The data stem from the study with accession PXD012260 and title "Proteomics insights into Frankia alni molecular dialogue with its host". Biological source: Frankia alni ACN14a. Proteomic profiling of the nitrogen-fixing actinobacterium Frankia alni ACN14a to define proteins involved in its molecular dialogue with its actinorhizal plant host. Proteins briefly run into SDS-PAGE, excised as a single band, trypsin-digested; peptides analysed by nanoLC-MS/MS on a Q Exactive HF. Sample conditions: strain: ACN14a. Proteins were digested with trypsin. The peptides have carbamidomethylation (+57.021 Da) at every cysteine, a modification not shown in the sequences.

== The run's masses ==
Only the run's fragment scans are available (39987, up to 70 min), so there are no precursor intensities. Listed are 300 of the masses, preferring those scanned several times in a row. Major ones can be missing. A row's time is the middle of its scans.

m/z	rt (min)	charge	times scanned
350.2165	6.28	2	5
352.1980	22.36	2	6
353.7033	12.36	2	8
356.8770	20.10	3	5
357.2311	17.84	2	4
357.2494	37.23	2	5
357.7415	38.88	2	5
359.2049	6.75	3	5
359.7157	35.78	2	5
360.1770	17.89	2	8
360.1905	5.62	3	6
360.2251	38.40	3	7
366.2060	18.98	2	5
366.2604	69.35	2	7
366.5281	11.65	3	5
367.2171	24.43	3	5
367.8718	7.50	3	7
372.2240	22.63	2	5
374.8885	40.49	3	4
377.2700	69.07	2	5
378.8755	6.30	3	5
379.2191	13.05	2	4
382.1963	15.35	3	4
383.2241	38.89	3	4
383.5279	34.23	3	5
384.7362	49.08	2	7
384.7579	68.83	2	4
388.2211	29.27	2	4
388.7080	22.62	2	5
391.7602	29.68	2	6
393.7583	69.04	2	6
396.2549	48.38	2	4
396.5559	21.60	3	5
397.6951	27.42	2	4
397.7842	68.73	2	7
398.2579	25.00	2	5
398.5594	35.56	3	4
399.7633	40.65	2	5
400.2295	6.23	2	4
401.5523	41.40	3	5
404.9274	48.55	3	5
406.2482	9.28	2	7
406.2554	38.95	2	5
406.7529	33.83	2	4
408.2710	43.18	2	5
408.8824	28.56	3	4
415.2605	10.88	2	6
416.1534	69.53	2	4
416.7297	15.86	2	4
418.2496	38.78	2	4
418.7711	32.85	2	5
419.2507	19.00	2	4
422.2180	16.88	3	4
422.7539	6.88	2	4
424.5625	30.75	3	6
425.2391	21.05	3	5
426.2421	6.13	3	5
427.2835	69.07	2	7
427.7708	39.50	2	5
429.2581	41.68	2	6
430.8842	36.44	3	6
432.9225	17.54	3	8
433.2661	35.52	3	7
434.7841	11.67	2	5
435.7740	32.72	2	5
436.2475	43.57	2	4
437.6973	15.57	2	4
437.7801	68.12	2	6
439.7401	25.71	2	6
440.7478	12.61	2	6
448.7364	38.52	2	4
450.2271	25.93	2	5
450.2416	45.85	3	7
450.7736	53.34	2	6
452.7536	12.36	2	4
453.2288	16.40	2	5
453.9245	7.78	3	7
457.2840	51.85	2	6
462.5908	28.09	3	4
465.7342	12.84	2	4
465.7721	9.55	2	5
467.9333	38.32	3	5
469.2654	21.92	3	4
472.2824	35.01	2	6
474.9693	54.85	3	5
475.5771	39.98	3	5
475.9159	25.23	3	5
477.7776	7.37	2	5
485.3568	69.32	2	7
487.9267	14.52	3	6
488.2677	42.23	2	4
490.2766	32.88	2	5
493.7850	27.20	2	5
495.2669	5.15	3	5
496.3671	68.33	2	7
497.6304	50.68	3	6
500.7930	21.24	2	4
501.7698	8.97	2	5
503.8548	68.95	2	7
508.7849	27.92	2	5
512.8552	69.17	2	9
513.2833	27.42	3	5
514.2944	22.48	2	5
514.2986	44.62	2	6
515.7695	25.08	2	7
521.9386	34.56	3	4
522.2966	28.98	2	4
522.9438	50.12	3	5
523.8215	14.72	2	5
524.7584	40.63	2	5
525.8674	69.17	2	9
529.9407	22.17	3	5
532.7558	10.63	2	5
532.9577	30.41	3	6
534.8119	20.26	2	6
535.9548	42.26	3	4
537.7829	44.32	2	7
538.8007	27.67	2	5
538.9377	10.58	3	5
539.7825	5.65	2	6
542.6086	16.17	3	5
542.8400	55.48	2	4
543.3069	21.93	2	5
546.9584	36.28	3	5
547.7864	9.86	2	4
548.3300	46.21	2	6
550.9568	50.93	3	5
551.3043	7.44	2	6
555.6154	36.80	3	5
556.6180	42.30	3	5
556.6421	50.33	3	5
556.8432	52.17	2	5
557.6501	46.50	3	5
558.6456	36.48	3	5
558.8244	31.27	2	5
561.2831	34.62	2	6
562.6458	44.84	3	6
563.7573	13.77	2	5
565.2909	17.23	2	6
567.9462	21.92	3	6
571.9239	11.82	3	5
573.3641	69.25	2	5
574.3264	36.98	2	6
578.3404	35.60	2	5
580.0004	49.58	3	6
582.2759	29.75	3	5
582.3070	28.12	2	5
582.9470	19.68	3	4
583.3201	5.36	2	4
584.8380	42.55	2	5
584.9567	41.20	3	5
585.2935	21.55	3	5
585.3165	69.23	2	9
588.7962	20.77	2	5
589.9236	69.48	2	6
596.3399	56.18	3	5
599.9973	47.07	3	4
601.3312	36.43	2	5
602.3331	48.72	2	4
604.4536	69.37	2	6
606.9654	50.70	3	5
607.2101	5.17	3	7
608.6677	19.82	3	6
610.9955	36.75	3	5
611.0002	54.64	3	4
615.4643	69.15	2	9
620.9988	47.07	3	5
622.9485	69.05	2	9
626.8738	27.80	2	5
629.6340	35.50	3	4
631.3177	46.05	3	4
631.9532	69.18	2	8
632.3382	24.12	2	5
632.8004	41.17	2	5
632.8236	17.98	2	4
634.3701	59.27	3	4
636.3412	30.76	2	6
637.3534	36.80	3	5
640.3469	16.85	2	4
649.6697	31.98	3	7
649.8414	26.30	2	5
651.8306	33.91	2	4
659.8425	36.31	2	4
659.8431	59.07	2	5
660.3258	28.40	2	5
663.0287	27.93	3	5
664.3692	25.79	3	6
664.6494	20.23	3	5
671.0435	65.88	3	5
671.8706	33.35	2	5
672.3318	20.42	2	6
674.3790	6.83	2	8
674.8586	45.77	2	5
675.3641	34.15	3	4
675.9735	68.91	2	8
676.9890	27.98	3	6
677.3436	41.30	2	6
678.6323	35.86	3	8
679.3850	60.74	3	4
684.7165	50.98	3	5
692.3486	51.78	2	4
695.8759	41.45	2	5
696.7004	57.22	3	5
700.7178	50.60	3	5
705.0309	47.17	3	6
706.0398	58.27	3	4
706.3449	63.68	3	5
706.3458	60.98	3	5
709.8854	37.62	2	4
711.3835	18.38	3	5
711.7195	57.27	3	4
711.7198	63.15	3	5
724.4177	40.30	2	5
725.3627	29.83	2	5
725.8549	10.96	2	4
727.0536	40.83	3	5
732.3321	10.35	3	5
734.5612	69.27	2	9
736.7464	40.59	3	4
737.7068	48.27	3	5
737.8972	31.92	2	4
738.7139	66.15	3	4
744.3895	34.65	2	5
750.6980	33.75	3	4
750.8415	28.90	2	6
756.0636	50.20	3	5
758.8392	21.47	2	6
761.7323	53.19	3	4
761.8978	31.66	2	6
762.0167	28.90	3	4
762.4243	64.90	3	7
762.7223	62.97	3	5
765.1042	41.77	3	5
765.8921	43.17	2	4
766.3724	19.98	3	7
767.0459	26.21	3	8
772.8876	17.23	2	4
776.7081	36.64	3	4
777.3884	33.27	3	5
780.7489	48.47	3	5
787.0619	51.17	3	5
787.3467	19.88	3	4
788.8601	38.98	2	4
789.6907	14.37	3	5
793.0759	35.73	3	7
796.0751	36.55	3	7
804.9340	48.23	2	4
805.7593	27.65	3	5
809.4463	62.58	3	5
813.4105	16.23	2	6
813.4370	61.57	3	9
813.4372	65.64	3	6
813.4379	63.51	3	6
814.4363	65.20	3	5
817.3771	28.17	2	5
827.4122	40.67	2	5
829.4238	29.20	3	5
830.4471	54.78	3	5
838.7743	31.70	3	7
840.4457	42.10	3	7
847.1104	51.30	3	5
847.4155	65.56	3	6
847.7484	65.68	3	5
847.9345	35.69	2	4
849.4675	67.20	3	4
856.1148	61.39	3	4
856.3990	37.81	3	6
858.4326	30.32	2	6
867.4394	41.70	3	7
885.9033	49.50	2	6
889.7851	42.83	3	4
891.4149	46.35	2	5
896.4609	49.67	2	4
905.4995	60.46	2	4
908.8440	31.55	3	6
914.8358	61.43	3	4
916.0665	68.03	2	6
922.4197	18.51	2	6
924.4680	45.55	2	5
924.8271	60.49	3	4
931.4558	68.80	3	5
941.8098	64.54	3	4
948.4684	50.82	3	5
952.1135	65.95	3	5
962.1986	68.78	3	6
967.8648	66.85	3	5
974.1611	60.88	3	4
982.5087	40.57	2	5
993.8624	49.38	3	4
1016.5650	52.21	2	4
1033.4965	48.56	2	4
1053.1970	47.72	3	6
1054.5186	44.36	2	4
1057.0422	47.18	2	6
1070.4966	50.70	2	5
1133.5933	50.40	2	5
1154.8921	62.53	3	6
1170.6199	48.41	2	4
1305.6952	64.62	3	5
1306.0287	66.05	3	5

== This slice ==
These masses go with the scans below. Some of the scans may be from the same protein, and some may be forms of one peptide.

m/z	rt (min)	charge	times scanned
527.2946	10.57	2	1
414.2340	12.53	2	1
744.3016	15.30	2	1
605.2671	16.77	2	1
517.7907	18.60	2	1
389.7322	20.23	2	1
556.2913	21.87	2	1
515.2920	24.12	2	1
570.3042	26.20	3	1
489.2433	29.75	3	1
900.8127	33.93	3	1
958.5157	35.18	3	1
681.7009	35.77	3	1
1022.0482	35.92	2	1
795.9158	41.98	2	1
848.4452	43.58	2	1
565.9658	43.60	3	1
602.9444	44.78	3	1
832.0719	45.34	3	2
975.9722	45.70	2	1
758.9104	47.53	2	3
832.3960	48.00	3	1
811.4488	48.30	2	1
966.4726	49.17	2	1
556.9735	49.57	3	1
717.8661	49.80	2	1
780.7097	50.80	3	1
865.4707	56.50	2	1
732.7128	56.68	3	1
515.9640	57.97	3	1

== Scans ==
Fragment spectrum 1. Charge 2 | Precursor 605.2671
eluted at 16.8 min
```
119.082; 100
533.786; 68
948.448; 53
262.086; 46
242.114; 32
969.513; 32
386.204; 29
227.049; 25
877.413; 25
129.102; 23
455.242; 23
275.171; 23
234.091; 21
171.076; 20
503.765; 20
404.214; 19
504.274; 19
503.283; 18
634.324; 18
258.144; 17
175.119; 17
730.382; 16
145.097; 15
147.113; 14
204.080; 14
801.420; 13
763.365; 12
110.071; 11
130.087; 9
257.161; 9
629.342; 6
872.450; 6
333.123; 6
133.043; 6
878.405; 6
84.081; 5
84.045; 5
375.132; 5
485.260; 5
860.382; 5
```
What each peak is: y1 at 147.113 | y2 at 275.171 | y3 at 404.214 | y4 at 503.283 | y5 at 634.324 | y6 at 763.365 | y7 at 877.413 | y8 at 948.448 | b2 at 262.086 | b3 at 333.123 | y1-H2O at 129.102 | y1-NH3 at 130.087 | y2-H2O at 257.161 | y2-NH3 at 258.144 | y3-H2O at 386.204 | y7-NH3 at 860.382 | a2 at 234.091 | NEM internal at 375.132 | immonium E-H2O at 84.045 | immonium K-NH3 at 84.081 | immonium C(cam) at 133.043
Candidates:
  TCANEMVEQK: very high

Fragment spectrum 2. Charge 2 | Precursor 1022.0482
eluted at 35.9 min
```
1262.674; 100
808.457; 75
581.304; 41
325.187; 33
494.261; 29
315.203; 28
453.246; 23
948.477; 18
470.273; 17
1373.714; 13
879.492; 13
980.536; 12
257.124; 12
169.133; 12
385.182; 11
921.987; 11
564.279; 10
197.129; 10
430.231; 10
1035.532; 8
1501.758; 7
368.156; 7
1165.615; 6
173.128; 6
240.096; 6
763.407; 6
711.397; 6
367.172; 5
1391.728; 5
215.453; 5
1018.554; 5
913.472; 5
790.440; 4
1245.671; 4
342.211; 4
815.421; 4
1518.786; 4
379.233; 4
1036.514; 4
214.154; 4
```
What each peak is: y3 at 315.203 | y4 at 430.231 | y7 at 711.397 | y8 at 808.457 | y9 at 879.492 | y10 at 980.536 | y12 at 1165.615 | y13 at 1262.674 | y15 at 1518.786 | y18²⁺ at 921.987 | y8-H2O at 790.440 | y14-NH3 at 1373.714 | y15-NH3 at 1501.758 | y16-NH3²⁺ at 815.421 | y18-NH3²⁺ at 913.472 | b4-H2O at 379.233 | b7-H2O at 763.407 | a2 at 173.128 | VP-CO internal at 169.133 | VP internal at 197.129 | QQ internal at 257.124 | PVQ internal at 325.187 | QQQ internal at 385.182 | PVQQ internal at 453.246 | PPALD internal at 494.261 | PVQQQ internal at 581.304
Candidates:
  TVPVQQQPGQTAPPALDPAK: very high

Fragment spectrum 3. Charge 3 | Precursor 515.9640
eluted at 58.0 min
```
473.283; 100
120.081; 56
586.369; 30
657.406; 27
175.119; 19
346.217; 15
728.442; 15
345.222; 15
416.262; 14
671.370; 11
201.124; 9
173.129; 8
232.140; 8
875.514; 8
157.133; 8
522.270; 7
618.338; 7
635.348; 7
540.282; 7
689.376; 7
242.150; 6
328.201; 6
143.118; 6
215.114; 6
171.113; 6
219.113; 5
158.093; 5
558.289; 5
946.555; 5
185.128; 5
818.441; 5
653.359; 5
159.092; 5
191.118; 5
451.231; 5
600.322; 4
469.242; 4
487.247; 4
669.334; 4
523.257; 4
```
What each peak is: y1 at 175.119 | y2 at 232.140 | y3 at 345.222 | y4 at 416.262 | y5 at 473.283 | y6 at 586.369 | y7 at 657.406 | y8 at 728.442 | y9 at 875.514 | y10 at 946.555 | b2 at 201.124 | b6 at 487.247 | b8 at 671.370 | b9 at 818.441 | y1-NH3 at 158.093 | y2-NH3 at 215.114 | y3-NH3 at 328.201 | b6-H2O at 469.242 | b8-H2O at 653.359 | a2 at 173.129 | LG-CO internal at 143.118 | AL-CO internal at 157.133 | LG internal at 171.113 | AL internal at 185.128 | AF-CO internal at 191.118 | AF internal at 219.113 | GAL internal at 242.150 | immonium F at 120.081
Candidates:
  ISTGGALAFAALGALGR: very high

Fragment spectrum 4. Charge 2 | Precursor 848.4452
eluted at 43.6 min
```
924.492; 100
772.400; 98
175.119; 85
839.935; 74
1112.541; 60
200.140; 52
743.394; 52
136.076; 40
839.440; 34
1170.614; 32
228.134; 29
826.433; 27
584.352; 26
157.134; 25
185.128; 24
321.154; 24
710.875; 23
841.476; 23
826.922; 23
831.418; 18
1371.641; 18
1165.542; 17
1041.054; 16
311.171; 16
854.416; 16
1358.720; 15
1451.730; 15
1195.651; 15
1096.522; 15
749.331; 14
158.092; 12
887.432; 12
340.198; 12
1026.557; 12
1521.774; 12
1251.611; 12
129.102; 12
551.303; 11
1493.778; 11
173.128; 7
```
What each peak is: y1 at 175.119 | y6 at 772.400 | y7 at 887.432 | y9 at 1112.541 | b2 at 228.134 | b5 at 584.352 | b8 at 924.492 | b11 at 1195.651 | b12 at 1358.720 | b13 at 1521.774 | y1-NH3 at 158.092 | y2-NH3 at 321.154 | y10-NH3 at 1251.611 | y12-NH3 at 1451.730 | b3-H2O at 311.171 | a2 at 200.140 | a13 at 1493.778 | parent-H2O²⁺ at 839.440 | parent-NH3²⁺ at 839.935 | LA-CO internal at 157.134 | LA internal at 185.128 | immonium Y at 136.076
Candidates:
  NITVRPQDLASYYR: very high

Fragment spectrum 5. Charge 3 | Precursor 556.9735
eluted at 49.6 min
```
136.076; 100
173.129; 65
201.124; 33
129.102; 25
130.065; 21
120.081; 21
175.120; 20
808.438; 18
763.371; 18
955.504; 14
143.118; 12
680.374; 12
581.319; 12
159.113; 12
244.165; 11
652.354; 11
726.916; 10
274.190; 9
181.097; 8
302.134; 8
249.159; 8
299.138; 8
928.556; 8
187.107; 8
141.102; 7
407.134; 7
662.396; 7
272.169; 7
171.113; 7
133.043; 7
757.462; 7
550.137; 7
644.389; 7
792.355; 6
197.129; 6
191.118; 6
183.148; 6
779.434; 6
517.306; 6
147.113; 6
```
What each peak is: y1 at 175.120 | y5 at 581.319 | y6 at 652.354 | y8 at 808.438 | y9 at 955.504 | b2 at 201.124 | a2 at 173.129 | SVD internal at 302.134 | immonium F at 120.081
Candidates:
  TVVSVDLFGVAPHTAR: high

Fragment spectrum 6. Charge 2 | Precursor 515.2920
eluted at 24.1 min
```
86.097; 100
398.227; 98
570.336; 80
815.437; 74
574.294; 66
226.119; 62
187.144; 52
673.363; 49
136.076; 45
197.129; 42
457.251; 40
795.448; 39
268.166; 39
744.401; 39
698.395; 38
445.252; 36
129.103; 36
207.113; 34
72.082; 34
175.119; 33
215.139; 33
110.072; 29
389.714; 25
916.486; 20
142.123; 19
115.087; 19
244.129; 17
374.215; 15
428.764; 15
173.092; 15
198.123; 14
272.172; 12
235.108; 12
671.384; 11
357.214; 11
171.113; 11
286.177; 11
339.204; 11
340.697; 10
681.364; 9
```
What each peak is: y1 at 175.119 | y4 at 374.215 | y5 at 445.252 | y6 at 574.294 | y7 at 673.363 | y8 at 744.401 | y9 at 815.437 | y10 at 916.486 | b2 at 215.139 | b3 at 286.177 | b4 at 357.214 | b2-H2O at 197.129 | b3-H2O at 268.166 | b4-H2O at 339.204 | a2 at 187.144 | AV internal at 171.113 | TA internal at 173.092 | TAA-H2O internal at 226.119 | TAA internal at 244.129 | immonium V at 72.082 | immonium L/I at 86.097
Candidates:
  ITAAVEAAAGR: high

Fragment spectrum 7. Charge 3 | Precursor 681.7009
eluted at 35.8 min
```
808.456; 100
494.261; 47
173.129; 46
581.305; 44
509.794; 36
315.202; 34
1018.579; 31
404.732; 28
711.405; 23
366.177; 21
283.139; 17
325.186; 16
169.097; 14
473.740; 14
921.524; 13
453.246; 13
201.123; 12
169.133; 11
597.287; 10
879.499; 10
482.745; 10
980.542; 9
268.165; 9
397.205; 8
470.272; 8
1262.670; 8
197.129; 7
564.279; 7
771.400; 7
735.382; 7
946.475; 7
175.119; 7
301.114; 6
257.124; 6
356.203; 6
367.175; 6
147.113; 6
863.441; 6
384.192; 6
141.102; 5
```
The same neutral mass as scan 2, in a different charge state and at about the same time. The peaks in common include that scan's y3, y7, y8, y9, y10 and y13.
What each peak is: y1 at 147.113 | y3 at 315.202 | y7 at 711.405 | y7²⁺ at 356.203 | y8 at 808.456 | y8²⁺ at 404.732 | y9 at 879.499 | y10 at 980.542 | y13 at 1262.670 | b2 at 201.123 | a2 at 173.129 | AP-CO internal at 141.102 | AP internal at 169.097 | VP-CO internal at 169.133 | VP internal at 197.129 | QQ internal at 257.124 | QPG internal at 283.139 | PVQ internal at 325.186 | PALD internal at 397.205 | PVQQ internal at 453.246 | PPALD internal at 494.261 | PVQQQ internal at 581.305
Candidates:
  TVPVQQQPGQTAPPALDPAK: high

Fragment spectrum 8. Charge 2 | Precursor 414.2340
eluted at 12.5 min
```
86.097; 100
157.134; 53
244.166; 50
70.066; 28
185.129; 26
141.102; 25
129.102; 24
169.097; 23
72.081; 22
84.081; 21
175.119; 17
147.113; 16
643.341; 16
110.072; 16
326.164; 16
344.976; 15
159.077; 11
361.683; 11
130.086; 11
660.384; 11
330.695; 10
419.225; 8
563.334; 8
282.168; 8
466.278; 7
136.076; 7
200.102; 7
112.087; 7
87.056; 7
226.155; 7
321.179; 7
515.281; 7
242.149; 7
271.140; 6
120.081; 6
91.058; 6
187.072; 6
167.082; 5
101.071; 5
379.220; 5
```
What each peak is: y1 at 147.113 | y2 at 244.166 | y5 at 515.281 | y7 at 643.341 | b2 at 185.129 | b3 at 242.149 | y1-H2O at 129.102 | y1-NH3 at 130.086 | y2-H2O at 226.155 | a2 at 157.134 | AGA internal at 200.102 | AGAA internal at 271.140 | immonium P at 70.066 | immonium K-NH3 at 84.081 | immonium L/I at 86.097
Candidates:
  LAGAAAEPK: very high

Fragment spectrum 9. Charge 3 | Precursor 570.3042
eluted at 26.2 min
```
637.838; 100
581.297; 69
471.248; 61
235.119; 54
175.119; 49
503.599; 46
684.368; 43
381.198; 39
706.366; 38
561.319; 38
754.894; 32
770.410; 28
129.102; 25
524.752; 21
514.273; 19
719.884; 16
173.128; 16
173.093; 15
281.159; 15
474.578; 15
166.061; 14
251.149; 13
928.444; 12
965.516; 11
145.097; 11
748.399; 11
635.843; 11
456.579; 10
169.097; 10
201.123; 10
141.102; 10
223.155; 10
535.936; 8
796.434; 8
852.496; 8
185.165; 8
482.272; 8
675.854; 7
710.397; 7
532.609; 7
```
What each peak is: y1 at 175.119 | y4²⁺ at 281.159 | y6²⁺ at 381.198 | y9²⁺ at 524.752 | y10²⁺ at 581.297 | y11²⁺ at 637.838 | y12²⁺ at 706.366 | y12³⁺ at 471.248 | y13²⁺ at 754.894 | y13³⁺ at 503.599 | y14³⁺ at 532.609 | b2 at 201.123 | a2 at 173.128 | AT-CO internal at 145.097 | AT internal at 173.093 | HL-CO internal at 223.155 | PH internal at 235.119 | HL internal at 251.149
Candidates:
  ISPHLLATDAETRER: very high

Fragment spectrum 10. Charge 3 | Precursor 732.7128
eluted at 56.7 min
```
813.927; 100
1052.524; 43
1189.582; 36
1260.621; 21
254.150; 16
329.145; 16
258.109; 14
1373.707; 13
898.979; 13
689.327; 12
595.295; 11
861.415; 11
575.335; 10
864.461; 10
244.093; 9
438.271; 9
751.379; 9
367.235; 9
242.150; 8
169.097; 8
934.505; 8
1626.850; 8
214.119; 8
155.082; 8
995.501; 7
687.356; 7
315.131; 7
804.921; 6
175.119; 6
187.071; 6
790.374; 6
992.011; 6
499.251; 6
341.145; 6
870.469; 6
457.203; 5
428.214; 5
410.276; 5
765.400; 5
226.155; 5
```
What each peak is: y1 at 175.119 | y7 at 751.379 | y8 at 864.461 | y9 at 995.501 | y10 at 1052.524 | y11 at 1189.582 | y11²⁺ at 595.295 | y12 at 1260.621 | y13 at 1373.707 | y13²⁺ at 687.356 | y15²⁺ at 765.400 | y16 at 1626.850 | y16²⁺ at 813.927 | y17²⁺ at 870.469 | y18²⁺ at 898.979 | y19²⁺ at 934.505 | y20²⁺ at 992.011 | b3 at 214.119 | b4 at 329.145 | b6 at 457.203 | y16-H2O²⁺ at 804.921 | PG internal at 155.082 | AD internal at 187.071 | DAG internal at 244.093 | PGV internal at 254.150 | AAD internal at 258.109 | ADAG internal at 315.131 | LPGV internal at 367.235 | PGVLA internal at 438.271
Candidates:
  AAADAGLPGVLAHGMLTMATATR: very high
Apparently also in the isolation window: IQEGFLDFDATVATPDQMAK, charge 3, m/z 733.02; its peaks: b2 at 242.150 | b4 at 428.214 | y6 at 689.327 | y7 at 790.374 | y8 at 861.415

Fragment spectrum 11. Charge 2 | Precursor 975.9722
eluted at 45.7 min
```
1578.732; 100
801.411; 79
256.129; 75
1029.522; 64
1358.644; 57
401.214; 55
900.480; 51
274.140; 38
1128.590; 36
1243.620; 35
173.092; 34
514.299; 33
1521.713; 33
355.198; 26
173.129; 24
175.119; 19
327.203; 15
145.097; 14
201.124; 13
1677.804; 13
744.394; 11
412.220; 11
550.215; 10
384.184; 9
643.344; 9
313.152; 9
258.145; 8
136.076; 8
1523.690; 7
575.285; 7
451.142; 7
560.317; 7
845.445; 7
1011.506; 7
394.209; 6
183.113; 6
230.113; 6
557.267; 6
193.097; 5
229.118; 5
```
What each peak is: y1 at 175.119 | y3 at 401.214 | y4 at 514.299 | y5 at 643.344 | y6 at 744.394 | y7 at 801.411 | y8 at 900.480 | y9 at 1029.522 | y10 at 1128.590 | y11 at 1243.620 | y12 at 1358.644 | y13 at 1521.713 | y14 at 1578.732 | y15 at 1677.804 | b2 at 173.092 | b3 at 274.140 | y3-NH3 at 384.184 | y9-H2O at 1011.506 | b3-H2O at 256.129 | b4-H2O at 355.198 | b5-H2O at 412.220 | b6-H2O at 575.285 | a2 at 145.097 | TV-CO internal at 173.129 | TV-H2O internal at 183.113 | TV internal at 201.124 | VE internal at 229.118 | TVG internal at 258.145 | immonium Y at 136.076
Candidates:
  TATVGYDDVEVGTELPER: very high

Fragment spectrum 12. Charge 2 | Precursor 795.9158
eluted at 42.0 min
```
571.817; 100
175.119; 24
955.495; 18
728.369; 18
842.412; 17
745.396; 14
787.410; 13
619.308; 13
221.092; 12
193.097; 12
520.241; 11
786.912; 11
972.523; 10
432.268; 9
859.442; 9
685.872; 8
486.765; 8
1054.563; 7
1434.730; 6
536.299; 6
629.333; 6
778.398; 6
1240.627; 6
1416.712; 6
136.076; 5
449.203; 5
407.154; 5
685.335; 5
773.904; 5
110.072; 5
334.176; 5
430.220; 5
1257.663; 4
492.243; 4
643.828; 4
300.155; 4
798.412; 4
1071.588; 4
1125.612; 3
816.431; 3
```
What each peak is: y1 at 175.119 | y3 at 432.268 | y6 at 745.396 | y7 at 859.442 | y7²⁺ at 430.220 | y8 at 972.523 | y8²⁺ at 486.765 | y9 at 1071.588 | y9²⁺ at 536.299 | y10²⁺ at 571.817 | y11 at 1257.663 | y11²⁺ at 629.333 | y12²⁺ at 685.872 | b2 at 221.092 | b3 at 334.176 | b4 at 449.203 | b5 at 520.241 | b6 at 619.308 | b13 at 1416.712 | y6-NH3 at 728.369 | y7-NH3 at 842.412 | y8-NH3 at 955.495 | y9-NH3 at 1054.563 | y10-NH3 at 1125.612 | y11-NH3 at 1240.627 | a2 at 193.097 | a5 at 492.243 | parent-H2O²⁺ at 786.912 | LDA internal at 300.155 | immonium Y at 136.076 | parent-H2O²⁺ M+1 at 787.410
Candidates:
  GYLDAVINPSETRR: very high

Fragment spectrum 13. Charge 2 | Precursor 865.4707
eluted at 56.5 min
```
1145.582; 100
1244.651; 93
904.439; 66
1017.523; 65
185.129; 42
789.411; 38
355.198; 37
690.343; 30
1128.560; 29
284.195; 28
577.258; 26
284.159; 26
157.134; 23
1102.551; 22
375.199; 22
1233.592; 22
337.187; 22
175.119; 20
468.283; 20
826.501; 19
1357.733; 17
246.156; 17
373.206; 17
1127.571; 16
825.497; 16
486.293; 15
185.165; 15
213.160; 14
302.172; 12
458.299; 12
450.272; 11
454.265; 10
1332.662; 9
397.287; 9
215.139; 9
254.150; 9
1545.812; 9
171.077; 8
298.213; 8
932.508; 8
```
What each peak is: y1 at 175.119 | y2 at 246.156 | y3 at 375.199 | y5 at 577.258 | y6 at 690.343 | y7 at 789.411 | y8 at 904.439 | y9 at 1017.523 | y10 at 1145.582 | y11 at 1244.651 | y12 at 1357.733 | y14 at 1545.812 | b2 at 185.129 | b4 at 373.206 | b5 at 486.293 | b8 at 826.501 | y10-H2O at 1127.571 | y10-NH3 at 1128.560 | b3-H2O at 254.150 | b4-H2O at 355.198 | b5-H2O at 468.283 | a2 at 157.134 | a5 at 458.299 | LV-CO internal at 185.165 | LV internal at 213.160 | TL internal at 215.139 | LST-H2O internal at 284.159 | LST internal at 302.172
Candidates:
  ALSTLVQLDVLSDEAR: very high
Apparently also in the isolation window: LAVLVMGTNDLANELR, charge 2, m/z 864.97; its peaks: b3 at 284.195 | y10 at 1102.551 | y11 at 1233.592 | y12 at 1332.662

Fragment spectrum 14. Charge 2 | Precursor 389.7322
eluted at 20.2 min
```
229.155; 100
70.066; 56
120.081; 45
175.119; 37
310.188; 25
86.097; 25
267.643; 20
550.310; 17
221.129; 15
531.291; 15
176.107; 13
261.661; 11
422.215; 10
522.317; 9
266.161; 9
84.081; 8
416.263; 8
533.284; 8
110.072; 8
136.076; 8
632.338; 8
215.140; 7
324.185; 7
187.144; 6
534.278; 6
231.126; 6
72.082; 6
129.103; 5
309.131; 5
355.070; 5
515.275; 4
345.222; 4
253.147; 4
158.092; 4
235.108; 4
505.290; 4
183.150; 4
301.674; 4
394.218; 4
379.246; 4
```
What each peak is: y2 at 229.155 | b2 at 266.161 | b5 at 550.310 | b6²⁺ at 324.185 | b5-NH3 at 533.284 | a5 at 522.317 | HGN internal at 309.131 | HGNI internal at 422.215 | immonium P at 70.066 | immonium K-NH3 at 84.081 | immonium L/I at 86.097 | immonium H at 110.072
Candidates:
  KHGNIPL: moderate

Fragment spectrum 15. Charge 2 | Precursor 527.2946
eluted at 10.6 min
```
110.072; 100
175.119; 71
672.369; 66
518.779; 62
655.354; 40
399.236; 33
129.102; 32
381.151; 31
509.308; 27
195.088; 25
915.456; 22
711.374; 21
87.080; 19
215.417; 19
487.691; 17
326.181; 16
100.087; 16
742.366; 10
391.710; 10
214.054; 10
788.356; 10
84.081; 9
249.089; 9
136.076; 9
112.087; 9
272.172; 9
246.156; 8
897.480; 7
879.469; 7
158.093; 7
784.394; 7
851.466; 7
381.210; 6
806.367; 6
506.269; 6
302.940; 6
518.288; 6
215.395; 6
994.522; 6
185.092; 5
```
What each peak is: y1 at 175.119 | y2 at 246.156 | y7 at 655.354 | y8 at 784.394 | y9 at 897.480 | b3 at 399.236 | b7 at 711.374 | b9 at 879.469 | y1-NH3 at 158.093 | y3-NH3 at 326.181 | parent-H2O²⁺ at 518.288 | parent-NH3²⁺ at 518.779 | immonium R-NH3 at 112.087
Candidates:
  RIEPAGSPAR: very high

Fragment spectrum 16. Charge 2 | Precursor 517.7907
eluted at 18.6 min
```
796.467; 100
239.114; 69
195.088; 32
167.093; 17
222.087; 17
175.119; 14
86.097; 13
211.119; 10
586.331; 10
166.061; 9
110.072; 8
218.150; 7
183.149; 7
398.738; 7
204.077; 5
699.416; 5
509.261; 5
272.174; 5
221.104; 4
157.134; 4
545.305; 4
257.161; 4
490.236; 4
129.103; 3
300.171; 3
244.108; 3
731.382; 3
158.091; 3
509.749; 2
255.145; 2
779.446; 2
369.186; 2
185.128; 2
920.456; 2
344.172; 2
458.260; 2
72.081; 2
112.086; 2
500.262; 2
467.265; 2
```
What each peak is: y1 at 175.119 | y2 at 272.174 | y5 at 586.331 | y6 at 699.416 | y7 at 796.467 | y7²⁺ at 398.738 | y8²⁺ at 467.265 | b2 at 239.114 | y1-NH3 at 158.091 | y2-NH3 at 255.145 | y3-NH3 at 369.186 | y7-NH3 at 779.446 | y8-H2O²⁺ at 458.260 | b2-H2O at 221.104 | a2 at 211.119 | immonium L/I at 86.097 | immonium H at 110.072 | immonium R-NH3 at 112.086
Candidates:
  THPISINPR: very high

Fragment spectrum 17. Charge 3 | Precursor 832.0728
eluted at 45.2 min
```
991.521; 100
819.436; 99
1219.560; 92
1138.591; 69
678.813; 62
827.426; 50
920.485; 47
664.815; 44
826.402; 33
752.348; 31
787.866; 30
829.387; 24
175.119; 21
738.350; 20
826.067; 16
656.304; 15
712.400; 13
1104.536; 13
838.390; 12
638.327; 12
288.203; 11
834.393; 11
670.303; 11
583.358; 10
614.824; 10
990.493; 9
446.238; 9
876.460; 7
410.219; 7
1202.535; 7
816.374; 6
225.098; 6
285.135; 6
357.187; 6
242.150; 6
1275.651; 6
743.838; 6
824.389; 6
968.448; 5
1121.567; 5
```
What each peak is: y1 at 175.119 | y4 at 446.238 | y7 at 819.436 | y7²⁺ at 410.219 | y8 at 920.485 | y9 at 991.521 | y10 at 1138.591 | y11 at 1275.651 | y11²⁺ at 638.327 | y14²⁺ at 834.393 | b3 at 357.187 | b5 at 583.358 | b6 at 712.400 | b7 at 827.426 | b8 at 990.493 | b9 at 1104.536 | b10 at 1219.560 | b11²⁺ at 678.813 | b12²⁺ at 752.348 | b13²⁺ at 787.866 | b14²⁺ at 838.390 | b16²⁺ at 968.448 | y10-NH3 at 1121.567 | b10-NH3 at 1202.535 | b11-NH3²⁺ at 670.303 | b12-NH3²⁺ at 743.838 | b14-H2O²⁺ at 829.387 | parent-H2O³⁺ at 826.067 | parent-NH3³⁺ at 826.402 | HF internal at 285.135
Candidates:
  RAELIEDYNDHFATPYIAAER: very high

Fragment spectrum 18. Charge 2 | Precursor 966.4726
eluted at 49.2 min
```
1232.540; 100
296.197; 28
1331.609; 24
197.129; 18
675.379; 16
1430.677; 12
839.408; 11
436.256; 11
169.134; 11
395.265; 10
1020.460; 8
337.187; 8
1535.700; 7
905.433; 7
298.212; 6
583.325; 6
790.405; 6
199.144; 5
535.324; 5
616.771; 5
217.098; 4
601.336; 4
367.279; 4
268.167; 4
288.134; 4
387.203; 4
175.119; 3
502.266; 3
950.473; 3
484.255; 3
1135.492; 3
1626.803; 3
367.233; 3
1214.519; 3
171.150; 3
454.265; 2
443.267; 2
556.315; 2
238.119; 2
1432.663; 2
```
What each peak is: y1 at 175.119 | y7 at 675.379 | y8 at 790.405 | y9 at 905.433 | y10 at 1020.460 | y11 at 1135.492 | y12 at 1232.540 | y12²⁺ at 616.771 | y13 at 1331.609 | y14 at 1430.677 | y16 at 1626.803 | b5 at 502.266 | b6 at 601.336 | y4-NH3 at 443.267 | y12-H2O at 1214.519 | b2-H2O at 217.098 | b3-H2O at 288.134 | b5-H2O at 484.255 | b6-H2O at 583.325 | PV-CO internal at 169.134 | VV-CO internal at 171.150 | PV internal at 197.129 | VV internal at 199.144 | APV internal at 268.167 | PVV internal at 296.197 | VVV internal at 298.212 | APVV internal at 367.233 | PVVV internal at 395.265
Candidates:
  FSAPVVVPDDDDGASVSVR: very high

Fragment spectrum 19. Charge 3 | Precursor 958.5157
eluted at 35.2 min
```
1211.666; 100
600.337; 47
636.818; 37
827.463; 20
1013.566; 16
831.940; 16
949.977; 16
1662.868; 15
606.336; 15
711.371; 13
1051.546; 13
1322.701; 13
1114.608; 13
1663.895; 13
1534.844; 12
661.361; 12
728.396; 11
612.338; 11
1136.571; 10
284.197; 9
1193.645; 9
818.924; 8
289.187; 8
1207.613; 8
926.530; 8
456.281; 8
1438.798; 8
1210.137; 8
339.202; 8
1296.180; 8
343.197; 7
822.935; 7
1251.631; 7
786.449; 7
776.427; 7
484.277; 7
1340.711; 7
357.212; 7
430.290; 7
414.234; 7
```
What each peak is: y3 at 289.187 | y6 at 600.337 | y7 at 728.396 | y8 at 827.463 | y8²⁺ at 414.234 | y9 at 926.530 | y10 at 1013.566 | y11 at 1114.608 | y12 at 1211.666 | y12²⁺ at 606.336 | y14 at 1438.798 | b3 at 284.197 | b5 at 456.281 | b11 at 1051.546 | b16 at 1534.844 | b17 at 1662.868 | b17²⁺ at 831.940 | y7-NH3 at 711.371 | y12-H2O at 1193.645 | y13-NH3 at 1322.701 | y13-H2O²⁺ at 661.361 | b17-H2O²⁺ at 822.935 | AVTA internal at 343.197 | PTSVV internal at 484.277 | PTSVVQ internal at 612.338
Candidates:
  IAVTAASGDHKPTSVVQPTSVVQPVDAAK: high

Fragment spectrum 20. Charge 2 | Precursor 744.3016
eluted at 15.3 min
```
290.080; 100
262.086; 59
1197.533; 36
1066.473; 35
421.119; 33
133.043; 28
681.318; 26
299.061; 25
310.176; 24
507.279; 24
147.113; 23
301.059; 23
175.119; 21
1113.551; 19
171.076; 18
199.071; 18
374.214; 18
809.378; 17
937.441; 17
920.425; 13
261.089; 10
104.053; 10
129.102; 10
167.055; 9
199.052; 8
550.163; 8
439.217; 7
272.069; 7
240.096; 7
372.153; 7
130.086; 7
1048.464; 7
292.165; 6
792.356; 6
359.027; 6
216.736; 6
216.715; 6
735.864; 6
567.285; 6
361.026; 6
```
What each peak is: no assignments
Candidates: unknown

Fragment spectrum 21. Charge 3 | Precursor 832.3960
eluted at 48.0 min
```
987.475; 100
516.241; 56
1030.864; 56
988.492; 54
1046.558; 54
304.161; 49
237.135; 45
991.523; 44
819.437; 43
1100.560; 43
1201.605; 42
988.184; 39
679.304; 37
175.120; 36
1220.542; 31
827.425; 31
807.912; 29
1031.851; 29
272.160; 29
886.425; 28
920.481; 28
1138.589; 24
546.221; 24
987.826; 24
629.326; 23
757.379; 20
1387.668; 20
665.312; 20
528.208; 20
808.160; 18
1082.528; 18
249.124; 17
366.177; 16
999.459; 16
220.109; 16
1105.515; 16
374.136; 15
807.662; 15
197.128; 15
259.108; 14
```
Compared with scan 17, this peptide measures about 0.97 Da heavier. The peaks in common include scan 17's b7, y1, y7, y8, y9 and y10. Shifted by that mass, divided by the ion's charge: that scan's b9 to 1105.515, b10 to 1220.542, b11²⁺ to 679.304.
What each peak is: y1 at 175.120 | y2 at 304.161 | y7 at 819.437 | y8 at 920.481 | y9 at 991.523 | y10 at 1138.589 | b7 at 827.425 | b9 at 1105.515 | b10 at 1220.542 | b11²⁺ at 679.304 | y11-H2O²⁺ at 629.326
Candidates:
  RAELIEDYN[Deamidated]DHFATPYIAAER: high

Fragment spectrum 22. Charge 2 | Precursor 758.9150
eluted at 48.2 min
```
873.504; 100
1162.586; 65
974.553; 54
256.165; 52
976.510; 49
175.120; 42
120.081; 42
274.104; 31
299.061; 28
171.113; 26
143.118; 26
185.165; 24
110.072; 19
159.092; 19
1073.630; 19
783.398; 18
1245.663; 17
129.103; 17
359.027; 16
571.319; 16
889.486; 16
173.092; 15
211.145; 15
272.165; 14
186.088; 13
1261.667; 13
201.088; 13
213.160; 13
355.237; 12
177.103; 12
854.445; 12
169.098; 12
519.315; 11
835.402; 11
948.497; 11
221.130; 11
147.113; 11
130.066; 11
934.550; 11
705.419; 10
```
What each peak is: y1 at 147.113 | y5 at 519.315 | y7 at 705.419 | y9 at 873.504 | y10 at 974.553 | y11 at 1073.630 | y13 at 1245.663 | b2 at 171.113 | b3 at 272.165 | y1-H2O at 129.103 | a2 at 143.118 | TGD internal at 274.104
Candidates:
  GLTGDVTPASVASTLK: very high
Apparently also in the isolation window: AALVWSEQTATLAR, charge 2, m/z 758.91; its peaks: y1 at 175.120 | b3 at 256.165 | b4 at 355.237 | y9 at 976.510 | y10 at 1162.586

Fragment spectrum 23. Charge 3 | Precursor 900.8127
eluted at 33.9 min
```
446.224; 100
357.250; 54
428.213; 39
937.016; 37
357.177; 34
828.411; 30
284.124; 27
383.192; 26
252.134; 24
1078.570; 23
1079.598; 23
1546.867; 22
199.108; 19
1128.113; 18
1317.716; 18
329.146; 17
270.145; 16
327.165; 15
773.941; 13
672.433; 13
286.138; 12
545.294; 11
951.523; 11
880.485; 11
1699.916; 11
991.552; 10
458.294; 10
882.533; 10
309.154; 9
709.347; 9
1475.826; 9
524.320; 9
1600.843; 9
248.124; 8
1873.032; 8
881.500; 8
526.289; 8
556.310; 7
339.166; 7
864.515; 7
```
What each peak is: y3 at 248.124 | y5 at 446.224 | y6 at 545.294 | y9 at 828.411 | b3 at 286.138 | b4 at 357.177 | b5 at 428.213 | b6 at 556.310 | b10 at 880.485 | b11 at 951.523 | b16 at 1475.826 | b17 at 1546.867 | b17²⁺ at 773.941 | b20 at 1873.032 | b20²⁺ at 937.016 | b23²⁺ at 1078.570 | b24²⁺ at 1128.113 | b4-H2O at 339.166 | b6-NH3²⁺ at 270.145 | PT internal at 199.108 | PGE internal at 284.124 | PTQ-H2O internal at 309.154 | PTQ internal at 327.165 | PGEV internal at 383.192 | PAGVAK internal at 524.320
Candidates:
  AVDAAKPAGVAKPAEVAPTQPGEVPTASA: high

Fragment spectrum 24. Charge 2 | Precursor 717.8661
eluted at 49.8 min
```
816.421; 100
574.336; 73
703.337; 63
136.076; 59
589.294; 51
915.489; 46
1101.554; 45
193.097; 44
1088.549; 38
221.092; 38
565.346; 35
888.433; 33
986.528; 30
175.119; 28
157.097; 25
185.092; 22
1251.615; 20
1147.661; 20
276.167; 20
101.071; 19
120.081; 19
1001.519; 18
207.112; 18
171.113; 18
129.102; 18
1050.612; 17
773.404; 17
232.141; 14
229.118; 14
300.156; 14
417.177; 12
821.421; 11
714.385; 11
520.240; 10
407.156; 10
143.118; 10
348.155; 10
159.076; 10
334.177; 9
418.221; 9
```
Against scan 12, the neutral mass is about 156.10 Da lighter. Recurring here: that scan's b2, b3, b5 and y1. Shifted by that mass: scan 12's y3 to 276.167 (y2 here), y6 to 589.294 (y5 here), y7 to 703.337 (y6 here), y8 to 816.421 (y7 here), y9 to 915.489 (y8 here).
What each peak is: y1 at 175.119 | y2 at 276.167 | y5 at 589.294 | y6 at 703.337 | y7 at 816.421 | y8 at 915.489 | y9 at 986.528 | y10 at 1101.554 | b2 at 221.092 | b3 at 334.177 | b5 at 520.240 | b7-H2O at 714.385 | a2 at 193.097 | AV-CO internal at 143.118 | AV internal at 171.113 | LD internal at 229.118 | LDA internal at 300.156 | immonium Y at 136.076
Candidates:
  GYLDAVINPSETR: very high
Apparently also in the isolation window: SPYSIDQNLWGR, charge 2, m/z 718.36; its peaks: b2 at 185.092 | y2 at 232.141 | b3 at 348.155 | y3 at 418.221 | y6 at 773.404 | y7 at 888.433 | y8 at 1001.519 | y9 at 1088.549 | y10 at 1251.615

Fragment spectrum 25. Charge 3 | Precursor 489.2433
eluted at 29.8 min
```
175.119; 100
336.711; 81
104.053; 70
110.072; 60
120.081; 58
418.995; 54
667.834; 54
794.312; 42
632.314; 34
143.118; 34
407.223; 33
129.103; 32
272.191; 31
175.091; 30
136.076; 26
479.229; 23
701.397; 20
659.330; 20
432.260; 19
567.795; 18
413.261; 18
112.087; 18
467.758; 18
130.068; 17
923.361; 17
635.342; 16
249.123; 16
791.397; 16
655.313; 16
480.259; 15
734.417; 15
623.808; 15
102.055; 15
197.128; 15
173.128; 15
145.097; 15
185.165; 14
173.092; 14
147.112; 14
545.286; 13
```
What each peak is: y1 at 175.119 | y4²⁺ at 272.191 | y5²⁺ at 336.711 | y7²⁺ at 467.758 | y9³⁺ at 407.223 | y10²⁺ at 667.834 | b6 at 794.312 | b7 at 923.361 | y3-NH3 at 413.261 | y10-NH3²⁺ at 659.330 | immonium E at 102.055 | immonium M at 104.053 | immonium R-NH3 at 112.087 | immonium F at 120.081
Candidates:
  MDREFDEIVRR: very high

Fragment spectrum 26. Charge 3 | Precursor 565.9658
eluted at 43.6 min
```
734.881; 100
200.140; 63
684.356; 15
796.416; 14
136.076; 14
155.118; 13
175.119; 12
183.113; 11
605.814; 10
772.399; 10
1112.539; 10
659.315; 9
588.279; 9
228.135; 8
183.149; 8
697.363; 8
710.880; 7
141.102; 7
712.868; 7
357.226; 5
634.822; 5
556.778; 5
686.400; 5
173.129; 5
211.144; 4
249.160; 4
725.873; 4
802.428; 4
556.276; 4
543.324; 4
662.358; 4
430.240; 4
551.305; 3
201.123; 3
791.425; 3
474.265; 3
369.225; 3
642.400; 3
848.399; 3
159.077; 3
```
Same neutral mass as scan 4, in a different charge state and at about the same time. Recurring here: that scan's b2, y1, y6 and y9.
What each peak is: y1 at 175.119 | y4 at 588.279 | y5 at 659.315 | y6 at 772.399 | y9 at 1112.539 | y9²⁺ at 556.778 | y10²⁺ at 634.822 | y11²⁺ at 684.356 | y12²⁺ at 734.881 | y13²⁺ at 791.425 | b2 at 228.135 | y12-H2O²⁺ at 725.873 | a2 at 200.140 | AS internal at 159.077 | TV-CO internal at 173.129 | TV-H2O internal at 183.113 | TV internal at 201.123 | TVR internal at 357.226 | immonium Y at 136.076
Candidates:
  NITVRPQDLASYYR: very high

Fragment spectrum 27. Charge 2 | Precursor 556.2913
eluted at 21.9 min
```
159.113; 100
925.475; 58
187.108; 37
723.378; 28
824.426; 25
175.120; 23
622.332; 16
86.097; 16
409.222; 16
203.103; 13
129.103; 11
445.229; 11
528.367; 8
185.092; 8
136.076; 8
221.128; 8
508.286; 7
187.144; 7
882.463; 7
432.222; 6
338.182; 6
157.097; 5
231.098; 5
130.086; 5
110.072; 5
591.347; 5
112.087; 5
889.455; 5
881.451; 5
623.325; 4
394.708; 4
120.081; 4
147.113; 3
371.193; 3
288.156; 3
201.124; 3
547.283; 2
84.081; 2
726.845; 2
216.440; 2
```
What each peak is: y1 at 175.120 | y2 at 338.182 | y3 at 409.222 | y4 at 508.286 | y5 at 622.332 | y6 at 723.378 | y7 at 824.426 | y8 at 925.475 | b2 at 187.108 | b3 at 288.156 | b4-H2O at 371.193 | a2 at 159.113 | parent-H2O²⁺ at 547.283 | TT-H2O internal at 185.092 | VT internal at 201.124 | TT internal at 203.103 | immonium R-NH3 at 112.087 | immonium Y at 136.076
Candidates:
  SVTTTNVAYR: very high

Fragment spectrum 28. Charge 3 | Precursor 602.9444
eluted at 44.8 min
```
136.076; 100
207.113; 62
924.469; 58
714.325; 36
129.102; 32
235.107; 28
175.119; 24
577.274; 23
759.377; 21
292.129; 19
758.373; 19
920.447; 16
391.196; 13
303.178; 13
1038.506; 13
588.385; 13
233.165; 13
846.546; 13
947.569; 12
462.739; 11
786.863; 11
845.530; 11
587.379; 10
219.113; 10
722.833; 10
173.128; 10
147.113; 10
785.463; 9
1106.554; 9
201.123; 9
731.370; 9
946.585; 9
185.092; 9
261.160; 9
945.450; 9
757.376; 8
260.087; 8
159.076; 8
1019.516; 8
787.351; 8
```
What each peak is: y1 at 175.119 | y3 at 391.196 | y4 at 577.274 | y5 at 714.325 | y7 at 924.469 | y7²⁺ at 462.739 | y8 at 1038.506 | y12²⁺ at 722.833 | y14²⁺ at 786.863 | b2 at 235.107 | b3 at 292.129 | a2 at 207.113 | AS internal at 159.076 | SGD internal at 260.087 | immonium Y at 136.076
Candidates:
  YAGASGDFNPIHWSER: very high

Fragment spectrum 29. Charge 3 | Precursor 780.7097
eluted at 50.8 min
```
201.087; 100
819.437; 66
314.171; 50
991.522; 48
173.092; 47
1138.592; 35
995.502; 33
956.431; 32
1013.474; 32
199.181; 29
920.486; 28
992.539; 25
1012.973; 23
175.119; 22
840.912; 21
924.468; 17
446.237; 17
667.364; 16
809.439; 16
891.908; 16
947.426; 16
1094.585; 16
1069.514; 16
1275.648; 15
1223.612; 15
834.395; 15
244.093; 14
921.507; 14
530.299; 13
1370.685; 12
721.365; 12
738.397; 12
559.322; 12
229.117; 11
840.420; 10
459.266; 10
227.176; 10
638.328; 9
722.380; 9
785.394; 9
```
What each peak is: y1 at 175.119 | y4 at 446.237 | y5 at 559.322 | y6 at 722.380 | y7 at 819.437 | y8 at 920.486 | y9 at 991.522 | y10 at 1138.592 | y11 at 1275.648 | y11²⁺ at 638.328 | y15²⁺ at 891.908 | y16²⁺ at 956.431 | y17²⁺ at 1012.973 | y18²⁺ at 1069.514 | b2 at 201.087 | b3 at 314.171 | b7 at 834.395 | y16-H2O²⁺ at 947.426 | a2 at 173.092 | LI-CO internal at 199.181 | LI internal at 227.176 | y17²⁺ M+1 at 1013.474
Candidates:
  AELIEDYNDHFATPYIAAER selected as M+2: very high

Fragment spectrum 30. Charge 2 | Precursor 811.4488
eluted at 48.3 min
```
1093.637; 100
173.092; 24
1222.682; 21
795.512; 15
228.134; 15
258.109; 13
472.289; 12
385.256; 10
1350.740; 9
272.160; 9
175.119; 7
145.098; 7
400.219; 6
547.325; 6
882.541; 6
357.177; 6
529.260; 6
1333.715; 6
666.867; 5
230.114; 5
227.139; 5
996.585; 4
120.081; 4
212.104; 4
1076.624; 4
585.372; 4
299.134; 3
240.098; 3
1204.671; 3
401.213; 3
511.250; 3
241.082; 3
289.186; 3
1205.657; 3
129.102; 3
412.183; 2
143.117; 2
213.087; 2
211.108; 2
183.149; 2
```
What each peak is: y1 at 175.119 | y3 at 385.256 | y4 at 472.289 | y5 at 585.372 | y7 at 795.512 | y8 at 882.541 | y9 at 996.585 | y10 at 1093.637 | y10²⁺ at 547.325 | y11 at 1222.682 | y12 at 1350.740 | b2 at 173.092 | b3 at 272.160 | b4 at 400.219 | b5 at 529.260 | y11-H2O at 1204.671 | y11-NH3 at 1205.657 | y12-NH3 at 1333.715 | y12-H2O²⁺ at 666.867 | b5-H2O at 511.250 | a2 at 145.098 | PN internal at 212.104 | VQ internal at 228.134 | QE-CO internal at 230.114 | QE-H2O internal at 240.098 | QE internal at 258.109 | PNS internal at 299.134 | VQE internal at 357.177
Candidates:
  TAVQEPNSPLLSPLR: very high

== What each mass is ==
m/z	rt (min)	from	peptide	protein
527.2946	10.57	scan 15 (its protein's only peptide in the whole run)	RIEPAGSPAR	fur (rests on one peptide)
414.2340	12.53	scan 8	LAGAAAEPK	Small heat shock protein (Q0RPJ9)
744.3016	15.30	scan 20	no label	-
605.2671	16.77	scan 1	TCANEMVEQK	Lipoprotein (Q0RTN2)
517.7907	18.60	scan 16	THPISINPR	Uncharacterized protein (Q0RCG5)
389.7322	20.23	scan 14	KHGNIPL (uncertain)	pcc, if the peptide is right
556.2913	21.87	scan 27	SVTTTNVAYR	Nucleotide-binding protein (Q0RTQ2)
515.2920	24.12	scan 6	ITAAVEAAAGR	Carboxyvinyl-carboxyphosphonate phosphorylmutase (Q0RPX9)
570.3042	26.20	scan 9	ISPHLLATDAETRER	Uncharacterized protein (Q0RCG5)
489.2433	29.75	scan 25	MDREFDEIVRR	Small heat shock protein (Q0RPJ9)
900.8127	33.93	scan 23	AVDAAKPAGVAKPAEVAPTQPGEVPTASA	Small heat shock protein (Q0RPJ9)
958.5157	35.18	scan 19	IAVTAASGDHKPTSVVQPTSVVQPVDAAK	Small heat shock protein (Q0RPJ9)
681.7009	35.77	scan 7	TVPVQQQPGQTAPPALDPAK	Uncharacterized protein (Q0RCG5)
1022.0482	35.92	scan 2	TVPVQQQPGQTAPPALDPAK	Uncharacterized protein (Q0RCG5)
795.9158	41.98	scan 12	GYLDAVINPSETRR	pcc
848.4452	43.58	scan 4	NITVRPQDLASYYR	Uncharacterized protein (Q0RCG5)
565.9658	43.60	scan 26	NITVRPQDLASYYR	Uncharacterized protein (Q0RCG5)
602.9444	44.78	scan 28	YAGASGDFNPIHWSER	MaoC-like domain-containing protein (Q0RRT9)
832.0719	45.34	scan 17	RAELIEDYNDHFATPYIAAER	pcc
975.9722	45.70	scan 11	TATVGYDDVEVGTELPER	MaoC-like domain-containing protein (Q0RRT9)
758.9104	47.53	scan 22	GLTGDVTPASVASTLK	Lipoprotein (Q0RTN2)
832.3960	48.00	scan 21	RAELIEDYN[Deamidated]DHFATPYIAAER	pcc
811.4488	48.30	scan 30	TAVQEPNSPLLSPLR	Nucleotide-binding protein (Q0RTQ2)
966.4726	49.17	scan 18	FSAPVVVPDDDDGASVSVR	MaoC-like domain-containing protein (Q0RRT9)
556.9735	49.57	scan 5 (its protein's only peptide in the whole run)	TVVSVDLFGVAPHTAR	TIR domain-containing protein (Q0RPX3) (rests on one peptide)
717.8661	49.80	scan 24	GYLDAVINPSETR	pcc
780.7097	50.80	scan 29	AELIEDYNDHFATPYIAAER selected as M+2	pcc
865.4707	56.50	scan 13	ALSTLVQLDVLSDEAR	Uncharacterized protein (Q0RCG5)
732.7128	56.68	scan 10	AAADAGLPGVLAHGMLTMATATR	MaoC-like domain-containing protein (Q0RRT9)
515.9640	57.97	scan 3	ISTGGALAFAALGALGR	Carboxyvinyl-carboxyphosphonate phosphorylmutase (Q0RPX9)

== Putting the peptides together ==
- Scans 1 and 22: 2 peptides of Lipoprotein (FRAAL0391, Q0RTN2). These scans cover residues 58-67 and 289-304 of its 361 residues.
- Scans 2, 4, 7, 9, 13, 16 and 26: 5 peptides of Uncharacterized protein (FRAAL6236, Q0RCG5). These scans cover residues 43-62, 67-82, 85-98, 142-156 and 201-209 of its 247 residues.
- Scans 3 and 6: 2 peptides of Carboxyvinyl-carboxyphosphonate phosphorylmutase (FRAAL1747, Q0RPX9). These scans cover residues 136-146 and 225-241 of its 268 residues.
- Scans 8, 19, 23 and 25: 4 peptides of Small heat shock protein (FRAAL1882, Q0RPJ9). These scans cover residues 54-64, 175-183 and 187-244 of its 244 residues.
- Scans 10, 11, 18 and 28: 4 peptides of MaoC-like domain-containing protein (FRAAL1061, Q0RRT9). These scans cover residues 2-19, 31-69 and 88-106 of its 142 residues.
- Scans 12, 17, 21, 24 and 29: 4 peptides of Propionyl-CoA carboxylase beta chain (PCCase) (Propanoyl-CoA:carbon dioxide ligase) (pcc, Q0RRE6). These scans cover residues 423-457 of its 483 residues. Scan 14 may belong here too.
- Scans 27 and 30: 2 peptides of Nucleotide-binding protein (FRAAL0370, Q0RTQ2). These scans cover residues 15-24 and 211-225 of its 305 residues.